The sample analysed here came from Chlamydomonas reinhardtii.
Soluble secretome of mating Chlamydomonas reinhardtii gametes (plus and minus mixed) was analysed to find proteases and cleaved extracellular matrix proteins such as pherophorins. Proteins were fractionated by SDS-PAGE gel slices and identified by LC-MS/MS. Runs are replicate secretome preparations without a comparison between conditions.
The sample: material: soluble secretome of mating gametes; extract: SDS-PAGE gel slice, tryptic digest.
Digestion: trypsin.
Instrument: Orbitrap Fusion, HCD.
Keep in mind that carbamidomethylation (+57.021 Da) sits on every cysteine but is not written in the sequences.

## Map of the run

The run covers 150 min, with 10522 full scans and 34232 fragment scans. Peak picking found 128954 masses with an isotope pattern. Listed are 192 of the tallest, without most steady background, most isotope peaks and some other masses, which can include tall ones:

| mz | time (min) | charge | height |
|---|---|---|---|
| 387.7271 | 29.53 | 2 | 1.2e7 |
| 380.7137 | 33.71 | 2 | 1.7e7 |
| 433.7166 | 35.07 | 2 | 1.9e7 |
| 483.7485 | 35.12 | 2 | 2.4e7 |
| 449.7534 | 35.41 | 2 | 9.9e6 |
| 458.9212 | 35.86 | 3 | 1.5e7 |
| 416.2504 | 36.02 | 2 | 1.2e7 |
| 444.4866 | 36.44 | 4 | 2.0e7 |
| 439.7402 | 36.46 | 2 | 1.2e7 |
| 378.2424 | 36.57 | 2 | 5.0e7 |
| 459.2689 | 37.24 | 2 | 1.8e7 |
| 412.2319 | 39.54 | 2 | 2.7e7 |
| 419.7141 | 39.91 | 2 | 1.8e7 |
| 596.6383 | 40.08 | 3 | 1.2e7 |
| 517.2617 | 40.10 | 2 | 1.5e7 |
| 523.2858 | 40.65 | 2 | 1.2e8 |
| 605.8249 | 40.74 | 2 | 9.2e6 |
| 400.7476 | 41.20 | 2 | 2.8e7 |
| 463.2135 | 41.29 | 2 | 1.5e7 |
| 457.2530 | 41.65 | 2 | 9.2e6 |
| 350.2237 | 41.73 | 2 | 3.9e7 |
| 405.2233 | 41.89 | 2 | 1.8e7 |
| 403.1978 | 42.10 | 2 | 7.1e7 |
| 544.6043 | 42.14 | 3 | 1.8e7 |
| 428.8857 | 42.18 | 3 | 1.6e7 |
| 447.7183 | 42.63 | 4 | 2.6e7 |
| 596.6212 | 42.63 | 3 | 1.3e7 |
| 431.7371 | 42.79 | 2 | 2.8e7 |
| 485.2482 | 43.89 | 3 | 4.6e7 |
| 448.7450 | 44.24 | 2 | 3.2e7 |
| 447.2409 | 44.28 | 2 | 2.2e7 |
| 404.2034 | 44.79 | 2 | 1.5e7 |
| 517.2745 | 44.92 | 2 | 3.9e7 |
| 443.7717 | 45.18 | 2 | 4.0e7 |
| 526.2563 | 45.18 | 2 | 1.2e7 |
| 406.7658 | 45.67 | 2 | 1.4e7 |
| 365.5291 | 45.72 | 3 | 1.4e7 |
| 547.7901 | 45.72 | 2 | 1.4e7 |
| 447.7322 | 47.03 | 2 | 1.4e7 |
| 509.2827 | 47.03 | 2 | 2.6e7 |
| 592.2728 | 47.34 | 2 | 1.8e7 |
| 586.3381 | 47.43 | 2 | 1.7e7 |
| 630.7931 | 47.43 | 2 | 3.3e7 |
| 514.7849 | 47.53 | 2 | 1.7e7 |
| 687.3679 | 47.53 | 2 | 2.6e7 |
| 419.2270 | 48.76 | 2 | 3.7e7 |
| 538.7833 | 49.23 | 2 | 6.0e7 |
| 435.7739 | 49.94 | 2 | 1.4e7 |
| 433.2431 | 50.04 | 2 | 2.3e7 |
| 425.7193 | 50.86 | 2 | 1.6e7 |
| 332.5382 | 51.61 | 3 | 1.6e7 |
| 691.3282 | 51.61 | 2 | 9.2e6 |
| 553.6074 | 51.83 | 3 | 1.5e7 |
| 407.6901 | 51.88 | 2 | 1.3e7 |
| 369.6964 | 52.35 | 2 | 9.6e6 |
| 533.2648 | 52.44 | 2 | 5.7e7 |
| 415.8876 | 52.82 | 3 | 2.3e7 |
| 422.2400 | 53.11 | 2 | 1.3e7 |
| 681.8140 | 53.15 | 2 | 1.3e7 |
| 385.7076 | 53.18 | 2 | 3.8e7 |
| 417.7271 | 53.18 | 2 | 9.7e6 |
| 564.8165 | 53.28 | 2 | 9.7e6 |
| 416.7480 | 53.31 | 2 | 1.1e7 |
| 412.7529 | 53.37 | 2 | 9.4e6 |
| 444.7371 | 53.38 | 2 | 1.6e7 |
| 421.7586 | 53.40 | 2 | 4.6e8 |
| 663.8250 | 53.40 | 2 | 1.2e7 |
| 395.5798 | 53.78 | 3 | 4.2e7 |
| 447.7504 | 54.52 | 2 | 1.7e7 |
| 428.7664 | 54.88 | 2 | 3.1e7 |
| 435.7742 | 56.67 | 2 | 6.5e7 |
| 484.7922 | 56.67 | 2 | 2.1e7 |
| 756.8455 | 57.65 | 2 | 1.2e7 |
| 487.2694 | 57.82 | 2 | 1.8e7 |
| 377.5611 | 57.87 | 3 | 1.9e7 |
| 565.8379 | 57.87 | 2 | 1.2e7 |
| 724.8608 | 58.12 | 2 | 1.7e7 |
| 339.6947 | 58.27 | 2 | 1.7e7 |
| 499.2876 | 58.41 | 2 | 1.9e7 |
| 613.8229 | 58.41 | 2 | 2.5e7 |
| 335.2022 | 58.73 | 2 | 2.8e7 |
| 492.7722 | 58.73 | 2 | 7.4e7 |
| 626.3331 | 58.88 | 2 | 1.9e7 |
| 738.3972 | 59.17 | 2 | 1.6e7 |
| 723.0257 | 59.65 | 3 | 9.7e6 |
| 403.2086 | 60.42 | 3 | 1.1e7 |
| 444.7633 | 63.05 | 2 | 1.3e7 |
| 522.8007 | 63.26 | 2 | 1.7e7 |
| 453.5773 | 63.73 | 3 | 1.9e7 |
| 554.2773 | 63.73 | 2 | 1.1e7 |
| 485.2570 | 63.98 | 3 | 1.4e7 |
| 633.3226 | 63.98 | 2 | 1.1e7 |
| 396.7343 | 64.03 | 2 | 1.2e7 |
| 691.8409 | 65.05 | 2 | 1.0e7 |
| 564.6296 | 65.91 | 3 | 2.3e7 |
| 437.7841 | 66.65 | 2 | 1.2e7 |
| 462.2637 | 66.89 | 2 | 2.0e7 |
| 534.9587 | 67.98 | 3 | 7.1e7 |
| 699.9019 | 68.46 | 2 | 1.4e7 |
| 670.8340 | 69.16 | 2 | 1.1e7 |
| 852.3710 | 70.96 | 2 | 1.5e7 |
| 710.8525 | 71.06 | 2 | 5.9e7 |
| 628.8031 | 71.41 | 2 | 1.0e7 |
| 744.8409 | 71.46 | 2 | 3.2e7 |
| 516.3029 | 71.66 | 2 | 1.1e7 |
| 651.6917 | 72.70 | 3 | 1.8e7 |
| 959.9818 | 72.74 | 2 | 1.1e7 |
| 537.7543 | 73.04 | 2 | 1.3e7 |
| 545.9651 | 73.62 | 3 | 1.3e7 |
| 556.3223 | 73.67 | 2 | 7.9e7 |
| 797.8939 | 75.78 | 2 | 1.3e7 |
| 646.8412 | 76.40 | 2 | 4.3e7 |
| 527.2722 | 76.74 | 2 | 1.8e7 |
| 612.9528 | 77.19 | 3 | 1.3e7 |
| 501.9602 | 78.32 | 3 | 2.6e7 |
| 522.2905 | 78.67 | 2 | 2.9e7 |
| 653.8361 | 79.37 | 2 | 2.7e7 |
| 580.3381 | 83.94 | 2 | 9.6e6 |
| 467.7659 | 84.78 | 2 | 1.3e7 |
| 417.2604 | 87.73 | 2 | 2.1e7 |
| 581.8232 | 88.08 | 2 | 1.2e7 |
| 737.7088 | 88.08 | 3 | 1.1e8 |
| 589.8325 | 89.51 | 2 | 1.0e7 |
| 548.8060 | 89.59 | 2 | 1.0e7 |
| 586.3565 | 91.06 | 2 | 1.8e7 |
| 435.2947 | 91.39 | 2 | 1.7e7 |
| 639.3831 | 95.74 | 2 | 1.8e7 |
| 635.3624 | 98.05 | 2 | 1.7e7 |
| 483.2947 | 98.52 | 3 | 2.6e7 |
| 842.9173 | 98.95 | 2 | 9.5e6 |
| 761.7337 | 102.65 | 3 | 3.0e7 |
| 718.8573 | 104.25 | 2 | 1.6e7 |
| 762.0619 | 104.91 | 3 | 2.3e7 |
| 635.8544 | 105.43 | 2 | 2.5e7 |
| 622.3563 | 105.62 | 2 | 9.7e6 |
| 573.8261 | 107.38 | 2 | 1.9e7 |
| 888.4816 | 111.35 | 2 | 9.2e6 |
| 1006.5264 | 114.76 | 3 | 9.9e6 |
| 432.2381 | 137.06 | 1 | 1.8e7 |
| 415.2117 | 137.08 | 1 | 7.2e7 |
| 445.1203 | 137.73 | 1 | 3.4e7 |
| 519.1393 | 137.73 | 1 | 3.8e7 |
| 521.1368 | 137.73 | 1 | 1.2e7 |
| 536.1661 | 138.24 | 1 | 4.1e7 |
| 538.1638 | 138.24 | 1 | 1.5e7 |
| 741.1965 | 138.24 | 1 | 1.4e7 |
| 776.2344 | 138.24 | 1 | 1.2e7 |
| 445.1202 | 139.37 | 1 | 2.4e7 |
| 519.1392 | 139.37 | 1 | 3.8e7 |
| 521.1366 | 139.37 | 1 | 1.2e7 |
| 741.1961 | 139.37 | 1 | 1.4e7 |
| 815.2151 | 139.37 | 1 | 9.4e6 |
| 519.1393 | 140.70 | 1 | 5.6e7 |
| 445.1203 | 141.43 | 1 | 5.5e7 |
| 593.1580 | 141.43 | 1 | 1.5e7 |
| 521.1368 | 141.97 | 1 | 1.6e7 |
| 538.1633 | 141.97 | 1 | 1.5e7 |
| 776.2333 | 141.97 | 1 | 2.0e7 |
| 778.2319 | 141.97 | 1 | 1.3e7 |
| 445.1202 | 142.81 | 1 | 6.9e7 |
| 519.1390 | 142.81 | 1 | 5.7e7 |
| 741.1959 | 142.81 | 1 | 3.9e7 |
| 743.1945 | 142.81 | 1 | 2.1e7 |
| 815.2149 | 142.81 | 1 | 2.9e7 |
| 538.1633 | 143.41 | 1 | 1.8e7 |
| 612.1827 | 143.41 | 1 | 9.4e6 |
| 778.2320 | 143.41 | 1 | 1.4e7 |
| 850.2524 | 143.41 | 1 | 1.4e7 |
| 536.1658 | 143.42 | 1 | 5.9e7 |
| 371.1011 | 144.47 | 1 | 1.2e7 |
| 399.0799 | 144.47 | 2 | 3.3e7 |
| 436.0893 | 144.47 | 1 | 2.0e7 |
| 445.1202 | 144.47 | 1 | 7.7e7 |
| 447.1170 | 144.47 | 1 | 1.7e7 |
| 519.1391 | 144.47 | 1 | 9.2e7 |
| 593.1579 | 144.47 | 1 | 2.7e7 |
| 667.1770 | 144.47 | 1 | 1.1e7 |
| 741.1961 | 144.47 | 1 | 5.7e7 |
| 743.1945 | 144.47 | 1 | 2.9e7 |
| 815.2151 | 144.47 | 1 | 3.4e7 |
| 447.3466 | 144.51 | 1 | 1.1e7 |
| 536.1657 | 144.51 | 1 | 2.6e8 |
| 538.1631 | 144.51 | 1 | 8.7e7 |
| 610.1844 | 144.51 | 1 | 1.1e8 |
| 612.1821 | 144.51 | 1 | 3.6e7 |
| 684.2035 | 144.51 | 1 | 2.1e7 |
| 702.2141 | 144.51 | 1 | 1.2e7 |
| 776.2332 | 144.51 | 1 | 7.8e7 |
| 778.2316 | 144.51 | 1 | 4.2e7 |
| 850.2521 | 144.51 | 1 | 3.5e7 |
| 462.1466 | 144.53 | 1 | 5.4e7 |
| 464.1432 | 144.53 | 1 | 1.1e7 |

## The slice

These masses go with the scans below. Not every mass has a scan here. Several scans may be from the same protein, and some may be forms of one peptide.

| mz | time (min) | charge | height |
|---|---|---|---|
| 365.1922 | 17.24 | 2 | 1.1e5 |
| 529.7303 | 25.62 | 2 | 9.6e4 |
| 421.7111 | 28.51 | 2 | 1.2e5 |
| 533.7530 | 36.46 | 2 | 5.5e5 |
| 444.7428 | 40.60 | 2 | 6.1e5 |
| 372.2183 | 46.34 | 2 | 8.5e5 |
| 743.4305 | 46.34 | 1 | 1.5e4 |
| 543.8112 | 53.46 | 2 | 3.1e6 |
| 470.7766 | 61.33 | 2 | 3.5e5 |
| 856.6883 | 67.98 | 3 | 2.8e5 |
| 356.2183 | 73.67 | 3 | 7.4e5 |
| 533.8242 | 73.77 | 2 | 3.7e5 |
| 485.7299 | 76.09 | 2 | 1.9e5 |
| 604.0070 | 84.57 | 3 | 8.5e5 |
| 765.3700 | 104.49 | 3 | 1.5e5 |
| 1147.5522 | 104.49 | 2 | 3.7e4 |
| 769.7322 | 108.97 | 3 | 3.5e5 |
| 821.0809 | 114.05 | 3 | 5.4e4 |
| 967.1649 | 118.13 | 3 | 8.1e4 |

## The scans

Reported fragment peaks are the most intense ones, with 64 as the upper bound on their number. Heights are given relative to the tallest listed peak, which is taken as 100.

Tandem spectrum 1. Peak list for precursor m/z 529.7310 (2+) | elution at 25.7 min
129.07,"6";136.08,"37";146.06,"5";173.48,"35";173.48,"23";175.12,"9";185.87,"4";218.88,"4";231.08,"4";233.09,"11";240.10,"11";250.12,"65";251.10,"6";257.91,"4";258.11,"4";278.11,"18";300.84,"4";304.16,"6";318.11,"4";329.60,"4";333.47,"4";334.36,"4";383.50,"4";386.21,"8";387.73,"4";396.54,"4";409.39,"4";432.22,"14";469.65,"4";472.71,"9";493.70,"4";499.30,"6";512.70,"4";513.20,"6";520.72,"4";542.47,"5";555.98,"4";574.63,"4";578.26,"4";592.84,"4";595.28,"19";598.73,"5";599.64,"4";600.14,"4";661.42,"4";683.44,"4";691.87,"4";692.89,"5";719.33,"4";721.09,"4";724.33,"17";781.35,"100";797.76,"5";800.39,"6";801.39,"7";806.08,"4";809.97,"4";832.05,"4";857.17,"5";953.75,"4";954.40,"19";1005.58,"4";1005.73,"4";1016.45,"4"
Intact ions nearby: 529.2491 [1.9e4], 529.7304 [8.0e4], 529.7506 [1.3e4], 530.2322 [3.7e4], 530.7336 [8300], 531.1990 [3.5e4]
Peak labels: y1 +R at 175.12; y2 +E at 304.16; y3 +Q at 432.22; y4 +Y at 595.28; y5 +E at 724.33; y6 +G at 781.35; y7^2+ +Y at 472.71; b2 +NY at 278.11; y4-NH3 at 578.26; b3-NH3 at 318.11; a2 at 250.12; p-H2O^2+ at 520.72; int QE-H2O at 240.10; int QE at 258.11; Imm-Y at 136.08
ID: NYGEYQER
P(correct): 99%

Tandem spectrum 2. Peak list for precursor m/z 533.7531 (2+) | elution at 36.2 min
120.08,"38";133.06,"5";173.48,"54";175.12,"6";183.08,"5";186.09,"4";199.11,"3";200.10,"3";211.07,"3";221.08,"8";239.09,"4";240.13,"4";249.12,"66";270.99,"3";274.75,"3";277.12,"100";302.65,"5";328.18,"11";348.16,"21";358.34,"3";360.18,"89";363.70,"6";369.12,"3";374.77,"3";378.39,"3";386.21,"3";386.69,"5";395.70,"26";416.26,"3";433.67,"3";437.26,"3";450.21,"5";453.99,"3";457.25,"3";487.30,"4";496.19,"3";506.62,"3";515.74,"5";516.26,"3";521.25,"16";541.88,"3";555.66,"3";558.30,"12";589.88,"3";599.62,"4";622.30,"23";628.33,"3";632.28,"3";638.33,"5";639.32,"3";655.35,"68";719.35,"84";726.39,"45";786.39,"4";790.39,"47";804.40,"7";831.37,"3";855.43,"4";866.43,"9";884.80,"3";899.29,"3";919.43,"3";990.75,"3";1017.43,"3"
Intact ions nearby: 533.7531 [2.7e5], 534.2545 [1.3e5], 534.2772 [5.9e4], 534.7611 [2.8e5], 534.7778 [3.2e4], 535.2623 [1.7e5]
Peak labels: y1 +R at 175.12; y3 +QM(ox) at 450.21; y4 +A at 521.25; y5 +T at 622.30; y6 +P at 719.35; y6^2+ at 360.18; y7 +A at 790.39; y7^2+ at 395.70; y8 +E at 919.43; b2 +FE at 277.12; b3 +A at 348.16; y3-CH4SO at 386.21; y4-CH4SO at 457.25; y5-CH4SO at 558.30; y5-H2O^2+ at 302.65; y6-CH4SO at 655.35; y6-CH4SO^2+ at 328.18; y7-CH4SO at 726.39; y7-CH4SO^2+ at 363.70; y7-H2O^2+ at 386.69; y8-CH4SO at 855.43; a2 at 249.12; int PT at 199.11; int AQ at 200.10; Imm-F at 120.08
ID: FEAPTAQM(ox)R
P(correct): 99%

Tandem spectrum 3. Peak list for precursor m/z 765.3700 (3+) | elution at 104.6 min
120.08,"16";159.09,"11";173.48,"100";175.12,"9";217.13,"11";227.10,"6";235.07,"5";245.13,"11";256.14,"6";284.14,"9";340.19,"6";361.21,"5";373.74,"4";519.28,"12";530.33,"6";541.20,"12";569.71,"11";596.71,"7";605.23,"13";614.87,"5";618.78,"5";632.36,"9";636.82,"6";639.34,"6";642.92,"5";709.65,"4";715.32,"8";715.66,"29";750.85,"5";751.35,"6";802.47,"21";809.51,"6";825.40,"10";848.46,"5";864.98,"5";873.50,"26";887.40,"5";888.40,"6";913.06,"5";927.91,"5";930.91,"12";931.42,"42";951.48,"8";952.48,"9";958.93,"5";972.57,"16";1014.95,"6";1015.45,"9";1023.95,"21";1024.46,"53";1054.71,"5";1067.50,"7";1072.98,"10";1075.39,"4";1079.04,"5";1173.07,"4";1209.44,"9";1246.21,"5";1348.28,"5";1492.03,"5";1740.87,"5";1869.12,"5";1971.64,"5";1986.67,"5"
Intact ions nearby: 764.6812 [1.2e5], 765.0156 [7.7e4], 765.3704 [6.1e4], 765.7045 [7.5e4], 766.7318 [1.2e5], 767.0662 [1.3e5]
Peak labels: y3 +DVK at 361.21; y5 +TG at 519.28; y6 +L at 632.36; y8 +GI at 802.47; y9 +A at 873.50; y10 +V at 972.57; b2 +SM(ox) at 235.07; b11 at 1209.44
ID: SM(ox)INNCCQGGALVAGILTGDVK
P(correct): 90%

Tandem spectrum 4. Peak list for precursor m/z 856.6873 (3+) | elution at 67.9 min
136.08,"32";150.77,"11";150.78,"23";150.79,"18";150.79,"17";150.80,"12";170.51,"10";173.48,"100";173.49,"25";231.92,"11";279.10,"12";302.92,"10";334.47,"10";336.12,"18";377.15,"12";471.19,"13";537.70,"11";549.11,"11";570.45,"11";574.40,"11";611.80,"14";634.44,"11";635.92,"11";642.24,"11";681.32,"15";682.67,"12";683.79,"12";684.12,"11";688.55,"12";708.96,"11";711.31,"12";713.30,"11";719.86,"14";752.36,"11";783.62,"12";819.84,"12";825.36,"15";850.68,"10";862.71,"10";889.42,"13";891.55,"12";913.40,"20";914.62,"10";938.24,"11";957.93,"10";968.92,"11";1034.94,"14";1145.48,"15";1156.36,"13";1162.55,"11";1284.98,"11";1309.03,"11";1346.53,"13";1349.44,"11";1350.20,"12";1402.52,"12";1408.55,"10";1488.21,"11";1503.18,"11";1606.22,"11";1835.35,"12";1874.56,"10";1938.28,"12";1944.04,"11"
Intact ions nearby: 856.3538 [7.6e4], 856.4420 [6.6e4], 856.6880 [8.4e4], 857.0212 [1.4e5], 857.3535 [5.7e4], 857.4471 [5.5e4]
Peak labels: y7 at 681.32; y8 +A at 752.36; y9 +H at 889.42; y14^2+ at 711.31; y18^2+ at 913.40; y20^2+ +DQ at 1034.94; b2 +YD at 279.10; b3 +G at 336.12; y19-NH3^2+ at 968.92; p-NH3^3+ at 850.68; Imm-Y at 136.08
ID: YDGYDQLSM(ox)GDSCGIHASGAGFDK as its M+1 isotope
P(correct): 90%

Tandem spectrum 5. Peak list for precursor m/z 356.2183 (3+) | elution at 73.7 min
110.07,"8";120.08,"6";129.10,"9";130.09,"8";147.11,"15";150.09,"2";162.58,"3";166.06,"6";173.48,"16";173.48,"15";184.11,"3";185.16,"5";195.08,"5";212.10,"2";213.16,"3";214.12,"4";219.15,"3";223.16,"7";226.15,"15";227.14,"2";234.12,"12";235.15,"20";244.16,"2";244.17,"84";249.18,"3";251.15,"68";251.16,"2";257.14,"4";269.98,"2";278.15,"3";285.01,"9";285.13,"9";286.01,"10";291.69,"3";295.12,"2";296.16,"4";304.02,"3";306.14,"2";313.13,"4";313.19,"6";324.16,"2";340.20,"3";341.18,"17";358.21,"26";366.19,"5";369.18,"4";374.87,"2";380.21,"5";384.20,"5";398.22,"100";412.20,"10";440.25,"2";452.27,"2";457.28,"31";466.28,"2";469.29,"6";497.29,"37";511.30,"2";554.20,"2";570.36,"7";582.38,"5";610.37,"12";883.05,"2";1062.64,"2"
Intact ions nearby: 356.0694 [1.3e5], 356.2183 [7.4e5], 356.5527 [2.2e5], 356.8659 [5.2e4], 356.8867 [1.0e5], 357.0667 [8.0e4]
Peak labels: y1 +K at 147.11; y2 +P at 244.17; y3 +N at 358.21; y4 +V at 457.28; y5 +L at 570.36; b2 +LH at 251.15; b3 +F at 398.22; b4 +V at 497.29; b5 +L at 610.37; y1-H2O at 129.10; y1-NH3 at 130.09; y2-H2O at 226.15; y2-NH3 at 227.14; y3-H2O at 340.20; y3-NH3 at 341.18; y4-NH3 at 440.25; b3-H2O at 380.21; a2 at 223.16; a4 at 469.29; a5 at 582.38; int NP-CO at 184.11; int VL-CO at 185.16; int NP at 212.10; int VL at 213.16; int VN at 214.12; int HF-CO at 257.14; int HF at 285.13; int HFV at 384.20; Imm-H at 110.07; Imm-F at 120.08
ID: LHFVLVNPK
P(correct): 99%

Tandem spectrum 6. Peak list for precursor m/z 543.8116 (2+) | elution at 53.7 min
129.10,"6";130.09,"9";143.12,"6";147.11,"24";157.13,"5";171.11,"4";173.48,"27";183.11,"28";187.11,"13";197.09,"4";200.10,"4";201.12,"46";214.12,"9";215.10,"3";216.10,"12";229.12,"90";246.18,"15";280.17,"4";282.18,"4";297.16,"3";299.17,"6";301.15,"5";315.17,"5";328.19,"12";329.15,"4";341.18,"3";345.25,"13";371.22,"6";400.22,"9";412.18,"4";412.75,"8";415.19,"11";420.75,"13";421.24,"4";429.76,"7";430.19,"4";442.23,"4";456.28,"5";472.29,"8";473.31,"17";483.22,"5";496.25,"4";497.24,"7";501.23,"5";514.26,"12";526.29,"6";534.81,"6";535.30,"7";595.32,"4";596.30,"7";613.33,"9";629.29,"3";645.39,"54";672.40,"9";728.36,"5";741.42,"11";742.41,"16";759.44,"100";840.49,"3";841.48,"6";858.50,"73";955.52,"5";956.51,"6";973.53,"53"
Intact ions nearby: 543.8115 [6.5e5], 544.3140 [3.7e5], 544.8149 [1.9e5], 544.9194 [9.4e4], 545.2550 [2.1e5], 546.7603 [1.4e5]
Peak labels: y1 +K at 147.11; y2 +V at 246.18; y3 +V at 345.25; y4 +Q at 473.31; y6 +TA at 645.39; y7 +N at 759.44; y8 +V at 858.50; y8^2+ at 429.76; y9 +D at 973.53; b2 +LD at 229.12; b3 +V at 328.19; b4 +N at 442.23; y1-H2O at 129.10; y1-NH3 at 130.09; y4-NH3 at 456.28; y7-H2O at 741.42; y7-NH3 at 742.41; y7-H2O^2+ at 371.22; y8-H2O at 840.49; y8-NH3 at 841.48; y8-H2O^2+ at 420.75; y8-NH3^2+ at 421.24; y9-H2O at 955.52; y9-NH3 at 956.51; b6-H2O at 596.30; a2 at 201.12; p-H2O^2+ at 534.81; p-NH3^2+ at 535.30; int DV-CO at 187.11; int AQ at 200.10; int VN at 214.12; int DV at 215.10; int NT at 216.10; int VNT-H2O at 297.16; int AQV at 299.17; int TAQ at 301.15; int VNT at 315.17; int DVN at 329.15; int TAQV at 400.22; int NTAQ at 415.19; int DVNT at 430.19
ID: LDVNTAQVVK
P(correct): 99%

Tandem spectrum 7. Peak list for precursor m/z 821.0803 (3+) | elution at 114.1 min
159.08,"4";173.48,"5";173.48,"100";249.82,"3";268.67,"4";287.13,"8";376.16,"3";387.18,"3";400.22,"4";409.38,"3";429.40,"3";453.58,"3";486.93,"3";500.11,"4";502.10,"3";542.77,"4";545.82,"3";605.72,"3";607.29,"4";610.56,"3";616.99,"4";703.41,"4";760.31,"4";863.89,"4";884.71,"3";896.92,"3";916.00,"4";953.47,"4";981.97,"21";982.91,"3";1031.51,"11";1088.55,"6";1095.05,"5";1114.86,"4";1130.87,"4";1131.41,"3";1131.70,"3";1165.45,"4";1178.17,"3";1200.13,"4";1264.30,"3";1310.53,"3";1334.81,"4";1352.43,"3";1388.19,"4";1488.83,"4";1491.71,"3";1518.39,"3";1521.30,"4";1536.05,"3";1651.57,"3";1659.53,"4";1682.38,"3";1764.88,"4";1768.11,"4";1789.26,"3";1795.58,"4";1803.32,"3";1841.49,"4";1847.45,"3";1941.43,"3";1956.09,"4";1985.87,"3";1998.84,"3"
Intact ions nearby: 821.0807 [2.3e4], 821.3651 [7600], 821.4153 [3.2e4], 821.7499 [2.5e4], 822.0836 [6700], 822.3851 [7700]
Peak labels: y12^2+ at 607.29; y17^2+ at 896.92; y18^2+ +L at 953.47; y19^2+ +G at 981.97; y20^2+ +V at 1031.51; b2 +TG at 159.08; b3 +Q at 287.13; b4 +I at 400.22
ID: TGQIVGLFGIFDGHGGPNAADYVR
P(correct): 90%

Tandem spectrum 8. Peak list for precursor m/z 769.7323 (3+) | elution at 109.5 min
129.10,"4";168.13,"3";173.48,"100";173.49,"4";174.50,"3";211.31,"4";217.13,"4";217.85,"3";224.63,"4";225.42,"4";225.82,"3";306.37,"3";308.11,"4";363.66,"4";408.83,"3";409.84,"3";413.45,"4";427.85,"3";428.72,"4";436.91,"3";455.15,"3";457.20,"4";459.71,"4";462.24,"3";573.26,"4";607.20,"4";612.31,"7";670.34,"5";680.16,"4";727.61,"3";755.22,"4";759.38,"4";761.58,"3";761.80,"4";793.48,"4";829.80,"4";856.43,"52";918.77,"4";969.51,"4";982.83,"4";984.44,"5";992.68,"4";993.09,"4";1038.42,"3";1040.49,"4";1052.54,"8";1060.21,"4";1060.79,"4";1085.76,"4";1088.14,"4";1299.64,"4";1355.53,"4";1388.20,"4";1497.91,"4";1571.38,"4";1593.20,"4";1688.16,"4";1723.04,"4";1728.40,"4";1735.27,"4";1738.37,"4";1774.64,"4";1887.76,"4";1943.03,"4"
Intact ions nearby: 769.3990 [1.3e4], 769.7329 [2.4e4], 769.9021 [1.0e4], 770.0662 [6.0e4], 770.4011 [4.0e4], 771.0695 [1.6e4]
Peak labels: y5 at 612.31; y6 +F at 759.38; y7 +P at 856.43; y7^2+ at 428.72; y8 +L at 969.51; b9 at 984.44
ID: SCKPGEPVELLQLPFPNPER
P(correct): 90%

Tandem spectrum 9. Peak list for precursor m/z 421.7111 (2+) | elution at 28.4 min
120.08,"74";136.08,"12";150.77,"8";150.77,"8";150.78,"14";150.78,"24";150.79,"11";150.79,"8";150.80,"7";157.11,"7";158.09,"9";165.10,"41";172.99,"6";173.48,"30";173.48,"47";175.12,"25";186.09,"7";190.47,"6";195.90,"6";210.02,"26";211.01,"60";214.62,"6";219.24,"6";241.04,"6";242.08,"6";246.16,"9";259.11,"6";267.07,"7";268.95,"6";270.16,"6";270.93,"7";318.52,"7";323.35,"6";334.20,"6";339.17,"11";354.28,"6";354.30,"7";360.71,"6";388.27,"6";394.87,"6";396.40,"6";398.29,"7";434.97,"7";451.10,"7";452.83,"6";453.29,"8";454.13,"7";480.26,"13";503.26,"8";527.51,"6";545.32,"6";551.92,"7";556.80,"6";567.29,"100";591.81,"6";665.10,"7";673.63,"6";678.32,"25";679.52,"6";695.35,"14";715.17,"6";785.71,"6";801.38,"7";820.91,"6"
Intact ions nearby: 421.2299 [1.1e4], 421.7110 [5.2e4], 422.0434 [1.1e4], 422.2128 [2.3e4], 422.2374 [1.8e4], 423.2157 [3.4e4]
Peak labels: y1 +R at 175.12; y2 +A at 246.16; y4 +AY at 480.26; y5 +S at 567.29; y6 +Q at 695.35; y1-H2O at 157.11; y1-NH3 at 158.09; y6-NH3 at 678.32; y6-H2O^2+ at 339.17; b2-NH3 at 259.11; Imm-F at 120.08; Imm-Y at 136.08
ID: FQSAYAR
P(correct): 99%

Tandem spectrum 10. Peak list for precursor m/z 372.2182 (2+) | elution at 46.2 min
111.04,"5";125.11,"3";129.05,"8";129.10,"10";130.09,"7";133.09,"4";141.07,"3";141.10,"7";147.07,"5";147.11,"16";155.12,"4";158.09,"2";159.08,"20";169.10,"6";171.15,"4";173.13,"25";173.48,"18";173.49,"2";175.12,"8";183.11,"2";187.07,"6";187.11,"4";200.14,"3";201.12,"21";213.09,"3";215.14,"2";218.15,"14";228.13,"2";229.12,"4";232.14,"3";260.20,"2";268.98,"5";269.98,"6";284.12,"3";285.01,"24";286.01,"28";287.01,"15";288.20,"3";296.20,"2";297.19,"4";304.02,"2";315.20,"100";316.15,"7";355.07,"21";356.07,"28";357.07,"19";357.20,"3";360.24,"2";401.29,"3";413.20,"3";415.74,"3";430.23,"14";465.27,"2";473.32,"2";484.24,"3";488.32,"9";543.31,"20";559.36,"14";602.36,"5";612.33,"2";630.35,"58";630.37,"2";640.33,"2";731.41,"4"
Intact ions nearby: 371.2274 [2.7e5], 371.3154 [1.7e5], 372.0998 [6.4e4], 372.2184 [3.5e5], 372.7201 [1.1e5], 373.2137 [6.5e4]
Peak labels: y1 +K at 147.11; y2 +A at 218.15; y3 +P at 315.20; y4 +D at 430.23; y5 +L at 543.31; y6 +S at 630.35; b2 +LS at 201.12; y1-H2O at 129.10; y1-NH3 at 130.09; y2-H2O at 200.14; y3-H2O at 297.19; y4-NH3 at 413.20; y6-H2O at 612.33; b2-H2O at 183.11; b3-H2O at 296.20; a2 at 173.13; int PA-CO at 141.10; int PA at 169.10; int DP at 213.09; int LD at 229.12; int DPA at 284.12; int SLD at 316.15
ID: LSLDPAK
P(correct): 99%

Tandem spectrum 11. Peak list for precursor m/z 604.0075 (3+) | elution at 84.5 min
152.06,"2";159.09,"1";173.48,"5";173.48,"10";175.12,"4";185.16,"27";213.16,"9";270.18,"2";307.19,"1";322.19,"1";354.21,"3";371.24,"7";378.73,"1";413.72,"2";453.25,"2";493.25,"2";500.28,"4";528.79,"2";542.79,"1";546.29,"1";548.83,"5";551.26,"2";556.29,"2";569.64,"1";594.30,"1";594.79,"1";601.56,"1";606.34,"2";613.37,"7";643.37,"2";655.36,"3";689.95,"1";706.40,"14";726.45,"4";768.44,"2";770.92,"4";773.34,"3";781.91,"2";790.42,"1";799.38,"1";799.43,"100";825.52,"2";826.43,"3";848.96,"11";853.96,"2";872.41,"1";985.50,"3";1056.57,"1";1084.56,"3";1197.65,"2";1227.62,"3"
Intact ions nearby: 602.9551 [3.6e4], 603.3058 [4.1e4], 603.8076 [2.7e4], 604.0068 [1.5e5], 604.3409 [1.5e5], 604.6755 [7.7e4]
Peak labels: y1 +R at 175.12; y3 +PV at 371.24; y4 +E at 500.28; y5 +I at 613.37; y5^2+ at 307.19; y6 +I at 726.45; y7 +V at 825.52; y9^2+ +RD at 548.83; y10^2+ +D at 606.34; y12^2+ +SL at 706.40; y13^2+ +E at 770.92; y14^2+ +G at 799.43; y15^2+ +V at 848.96; b2 +LV at 213.16; b3 +G at 270.18; b9 at 985.50; b9^2+ at 493.25; b10 +V at 1084.56; b10^2+ at 542.79; b11 +I at 1197.65; y3-NH3 at 354.21; y14-H2O^2+ at 790.42; a2 at 185.16; a10 at 1056.57
ID: LVGESLDRDVIIEPVR
P(correct): 99%

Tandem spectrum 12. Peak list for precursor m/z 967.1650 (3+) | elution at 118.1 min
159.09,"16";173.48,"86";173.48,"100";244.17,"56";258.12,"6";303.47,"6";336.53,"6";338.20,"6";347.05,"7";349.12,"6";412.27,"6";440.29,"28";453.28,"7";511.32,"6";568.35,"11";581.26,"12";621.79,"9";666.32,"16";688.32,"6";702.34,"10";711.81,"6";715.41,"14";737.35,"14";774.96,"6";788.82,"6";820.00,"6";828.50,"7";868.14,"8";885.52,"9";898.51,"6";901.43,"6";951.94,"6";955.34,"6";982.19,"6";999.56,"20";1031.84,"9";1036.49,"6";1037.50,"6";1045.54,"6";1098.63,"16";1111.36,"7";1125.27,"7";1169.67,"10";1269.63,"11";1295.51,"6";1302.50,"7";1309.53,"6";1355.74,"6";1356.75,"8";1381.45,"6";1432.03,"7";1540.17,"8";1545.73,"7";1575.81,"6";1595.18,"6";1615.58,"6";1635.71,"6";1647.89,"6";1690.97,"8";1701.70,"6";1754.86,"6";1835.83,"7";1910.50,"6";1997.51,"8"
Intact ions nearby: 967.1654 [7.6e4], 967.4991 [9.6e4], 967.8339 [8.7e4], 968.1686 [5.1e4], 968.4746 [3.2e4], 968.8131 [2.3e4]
Peak labels: y2 +PK at 244.17; y4 +PV at 440.29; y5 +A at 511.32; y6 +G at 568.35; y7 +F at 715.41; y8 +L at 828.50; y9 +G at 885.52; y10 +N at 999.56; y11 +V at 1098.63; y12 +A at 1169.67; y13 +W at 1355.74; int GSGM(ox) at 349.12; Imm-W at 159.09; y13 isotope at 1356.75
ID: GLPLGSGM(ox)GSSAASAAAAAWAVNGLFGAPVPK
P(correct): 90%

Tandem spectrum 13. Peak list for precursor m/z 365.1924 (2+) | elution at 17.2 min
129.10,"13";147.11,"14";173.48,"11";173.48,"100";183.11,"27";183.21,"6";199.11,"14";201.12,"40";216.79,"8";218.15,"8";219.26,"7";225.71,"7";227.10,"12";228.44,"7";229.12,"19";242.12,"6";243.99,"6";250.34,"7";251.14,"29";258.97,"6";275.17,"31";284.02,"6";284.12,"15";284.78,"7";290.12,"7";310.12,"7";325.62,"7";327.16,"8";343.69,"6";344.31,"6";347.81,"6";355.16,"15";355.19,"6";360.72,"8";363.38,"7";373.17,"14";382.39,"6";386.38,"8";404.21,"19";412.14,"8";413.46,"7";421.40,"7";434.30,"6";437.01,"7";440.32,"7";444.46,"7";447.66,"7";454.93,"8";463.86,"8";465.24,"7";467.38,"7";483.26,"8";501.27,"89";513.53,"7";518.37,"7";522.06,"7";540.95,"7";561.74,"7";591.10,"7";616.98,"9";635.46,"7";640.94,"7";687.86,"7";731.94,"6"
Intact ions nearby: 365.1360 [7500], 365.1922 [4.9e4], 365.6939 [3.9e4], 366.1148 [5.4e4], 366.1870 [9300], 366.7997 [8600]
Peak labels: y1 +K at 147.11; y2 +A at 218.15; y3 +G at 275.17; y4 +E at 404.21; y5 +P at 501.27; y5^2+ at 251.14; b2 +LD at 229.12; y1-H2O at 129.10; y5-H2O at 483.26; a2 at 201.12; int PEG at 284.12; int PEGA at 355.16
ID: LDPEGAK
P(correct): 98%

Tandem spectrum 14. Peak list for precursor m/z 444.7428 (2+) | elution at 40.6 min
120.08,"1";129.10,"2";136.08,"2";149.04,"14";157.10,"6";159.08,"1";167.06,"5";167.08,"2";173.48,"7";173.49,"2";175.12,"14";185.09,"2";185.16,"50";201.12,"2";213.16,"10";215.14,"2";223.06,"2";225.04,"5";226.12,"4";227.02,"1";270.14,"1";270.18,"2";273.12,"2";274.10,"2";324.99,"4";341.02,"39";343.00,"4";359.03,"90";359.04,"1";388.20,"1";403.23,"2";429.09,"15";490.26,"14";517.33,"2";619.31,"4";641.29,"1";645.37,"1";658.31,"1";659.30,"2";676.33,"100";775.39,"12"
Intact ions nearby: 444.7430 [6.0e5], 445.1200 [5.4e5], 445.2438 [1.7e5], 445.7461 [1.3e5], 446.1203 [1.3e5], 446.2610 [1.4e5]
Relative to scan 11, the neutral mass is about 921.53 Da lighter. Shared peaks include scan 11's b2, b3 and y1. Shifted by that mass, divided by the ion's charge: that scan's y15^2+ to 388.20 (y7^2+ here).
Peak labels: y1 +R at 175.12; y3 +LD at 403.23; y4 +S at 490.26; y5 +E at 619.31; y6 +G at 676.33; y7 +V at 775.39; y7^2+ at 388.20; b2 +LV at 213.16; b3 +G at 270.18; y2-NH3 at 273.12; y6-H2O at 658.31; y6-NH3 at 659.30; a2 at 185.16; int VG-CO at 129.10; int VG at 157.10; int SL at 201.12; int GES at 274.10
ID: LVGESLDR
P(correct): 99%

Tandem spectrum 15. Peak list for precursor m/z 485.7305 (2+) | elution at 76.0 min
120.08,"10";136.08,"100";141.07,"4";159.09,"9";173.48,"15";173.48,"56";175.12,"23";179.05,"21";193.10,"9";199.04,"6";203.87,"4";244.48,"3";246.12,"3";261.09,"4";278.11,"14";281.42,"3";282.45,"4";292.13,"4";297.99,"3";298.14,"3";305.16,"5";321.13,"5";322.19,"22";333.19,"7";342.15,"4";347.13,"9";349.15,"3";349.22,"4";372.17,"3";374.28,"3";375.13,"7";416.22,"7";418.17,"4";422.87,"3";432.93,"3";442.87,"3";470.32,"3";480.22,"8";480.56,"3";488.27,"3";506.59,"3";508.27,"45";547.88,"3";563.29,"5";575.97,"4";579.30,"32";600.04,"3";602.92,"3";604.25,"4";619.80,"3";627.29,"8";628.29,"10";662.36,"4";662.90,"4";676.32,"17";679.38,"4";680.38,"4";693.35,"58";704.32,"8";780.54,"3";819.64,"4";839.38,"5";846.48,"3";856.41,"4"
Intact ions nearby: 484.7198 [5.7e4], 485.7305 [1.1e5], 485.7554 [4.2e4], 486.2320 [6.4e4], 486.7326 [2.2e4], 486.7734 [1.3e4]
Peak labels: y1 +R at 175.12; y2 +F at 322.19; y3 +W at 508.27; y4 +A at 579.30; y5 +N at 693.35; y6 +Y at 856.41; b3 +GGY at 278.11; y2-NH3 at 305.16; y5-NH3 at 676.32; y6-NH3 at 839.38; b4-NH3 at 375.13; int YNA at 349.15; int NAW at 372.17; Imm-F at 120.08; Imm-Y at 136.08; Imm-W at 159.09
ID: GGYNAWFR
P(correct): 99%

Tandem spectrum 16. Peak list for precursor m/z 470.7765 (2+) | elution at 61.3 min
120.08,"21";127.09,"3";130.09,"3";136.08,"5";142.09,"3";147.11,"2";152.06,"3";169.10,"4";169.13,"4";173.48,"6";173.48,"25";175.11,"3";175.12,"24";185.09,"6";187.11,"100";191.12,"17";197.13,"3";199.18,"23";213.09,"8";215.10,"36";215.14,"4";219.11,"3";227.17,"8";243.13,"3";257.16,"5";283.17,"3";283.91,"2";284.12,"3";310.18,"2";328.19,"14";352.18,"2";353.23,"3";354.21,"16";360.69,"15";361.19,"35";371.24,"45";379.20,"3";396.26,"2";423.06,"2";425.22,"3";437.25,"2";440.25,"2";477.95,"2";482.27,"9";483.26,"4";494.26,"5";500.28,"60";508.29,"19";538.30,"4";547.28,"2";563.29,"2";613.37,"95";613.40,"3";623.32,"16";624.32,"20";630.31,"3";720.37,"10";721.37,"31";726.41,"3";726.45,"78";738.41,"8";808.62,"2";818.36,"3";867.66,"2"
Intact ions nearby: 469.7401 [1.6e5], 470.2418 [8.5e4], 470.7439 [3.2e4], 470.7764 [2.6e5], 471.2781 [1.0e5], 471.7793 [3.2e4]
Against scan 11, the neutral mass is about 869.46 Da lighter. Shared peaks include that scan's y1, y3, y4, y5 and y6. Shifted by that mass: that scan's b10 to 215.10 (b2 here), b11 to 328.19 (b3 here).
Peak labels: y1 +R at 175.12; y3 +PV at 371.24; y4 +E at 500.28; y5 +I at 613.37; y6 +I at 726.45; b2 +DV at 215.10; b3 +I at 328.19; y2-NH3 at 257.16; y3-H2O at 353.23; y3-NH3 at 354.21; y4-H2O at 482.27; y4-NH3 at 483.26; b3-H2O at 310.18; a2 at 187.11; int PV-CO at 169.13; int PV at 197.13; int II-CO at 199.18; int IE-CO at 215.14; int II at 227.17; int IE at 243.13
ID: DVIIEPVR
P(correct): 99%
Apparently also in the isolation window: AFPDAYVR (2+, m/z 469.74): b2 at 219.11; y3 at 437.25; y4 at 508.29; y5 at 623.32; y6 at 720.37

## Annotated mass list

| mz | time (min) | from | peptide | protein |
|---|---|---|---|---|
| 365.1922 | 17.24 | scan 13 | LDPEGAK | Homoserine kinase (A8I826) |
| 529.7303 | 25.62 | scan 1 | NYGEYQER | Uncharacterized protein (A8HSU1) |
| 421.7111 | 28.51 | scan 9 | FQSAYAR | Citrate synthase (A8JHC9) |
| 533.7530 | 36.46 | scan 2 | FEAPTAQM(ox)R | Homoserine kinase (A8I826) |
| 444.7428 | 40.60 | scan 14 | LVGESLDR | Homoserine kinase (A8I826) |
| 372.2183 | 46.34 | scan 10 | LSLDPAK | Homoserine kinase (A8I826) |
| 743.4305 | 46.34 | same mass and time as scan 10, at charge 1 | LSLDPAK | Homoserine kinase (A8I826) |
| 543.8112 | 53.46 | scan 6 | LDVNTAQVVK | Homoserine kinase (A8I826) |
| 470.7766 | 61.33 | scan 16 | DVIIEPVR | Homoserine kinase (A8I826) |
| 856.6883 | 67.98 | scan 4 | YDGYDQLSM(ox)GDSCGIHASGAGFDK as its M+1 isotope | Uncharacterized protein (A8HSU1) |
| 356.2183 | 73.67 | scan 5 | LHFVLVNPK | Homoserine kinase (A8I826) |
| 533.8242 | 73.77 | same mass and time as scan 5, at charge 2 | LHFVLVNPK | Homoserine kinase (A8I826) |
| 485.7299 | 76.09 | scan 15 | GGYNAWFR | Uncharacterized protein (A8HSU1) |
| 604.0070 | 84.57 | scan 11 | LVGESLDRDVIIEPVR | Homoserine kinase (A8I826) |
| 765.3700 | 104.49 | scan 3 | SM(ox)INNCCQGGALVAGILTGDVK | Homoserine kinase (A8I826) |
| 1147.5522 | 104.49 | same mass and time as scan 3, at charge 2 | SM(ox)INNCCQGGALVAGILTGDVK | Homoserine kinase (A8I826) |
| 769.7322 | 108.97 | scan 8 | SCKPGEPVELLQLPFPNPER | Homoserine kinase (A8I826) |
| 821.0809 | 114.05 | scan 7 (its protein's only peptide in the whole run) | TGQIVGLFGIFDGHGGPNAADYVR | protein-serine/threonine phosphatase (A0A2K3D4N8) (rests on one peptide) |
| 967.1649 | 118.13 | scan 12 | GLPLGSGM(ox)GSSAASAAAAAWAVNGLFGAPVPK | Homoserine kinase (A8I826) |

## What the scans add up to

- Scans 1, 4 and 15: 3 peptides of Uncharacterized protein (CHLRE_13g573250v5, A8HSU1). These scans cover residues 171-178 and 188-219 of its 231 residues.
- Scans 2, 3, 5, 6, 8, 10, 11, 12, 13, 14 and 16: 11 peptides of Homoserine kinase (CHLRE_02g082250v5, A8I826). These scans cover residues 97-103, 131-162, 197-234, 245-282 and 340-356 of its 358 residues.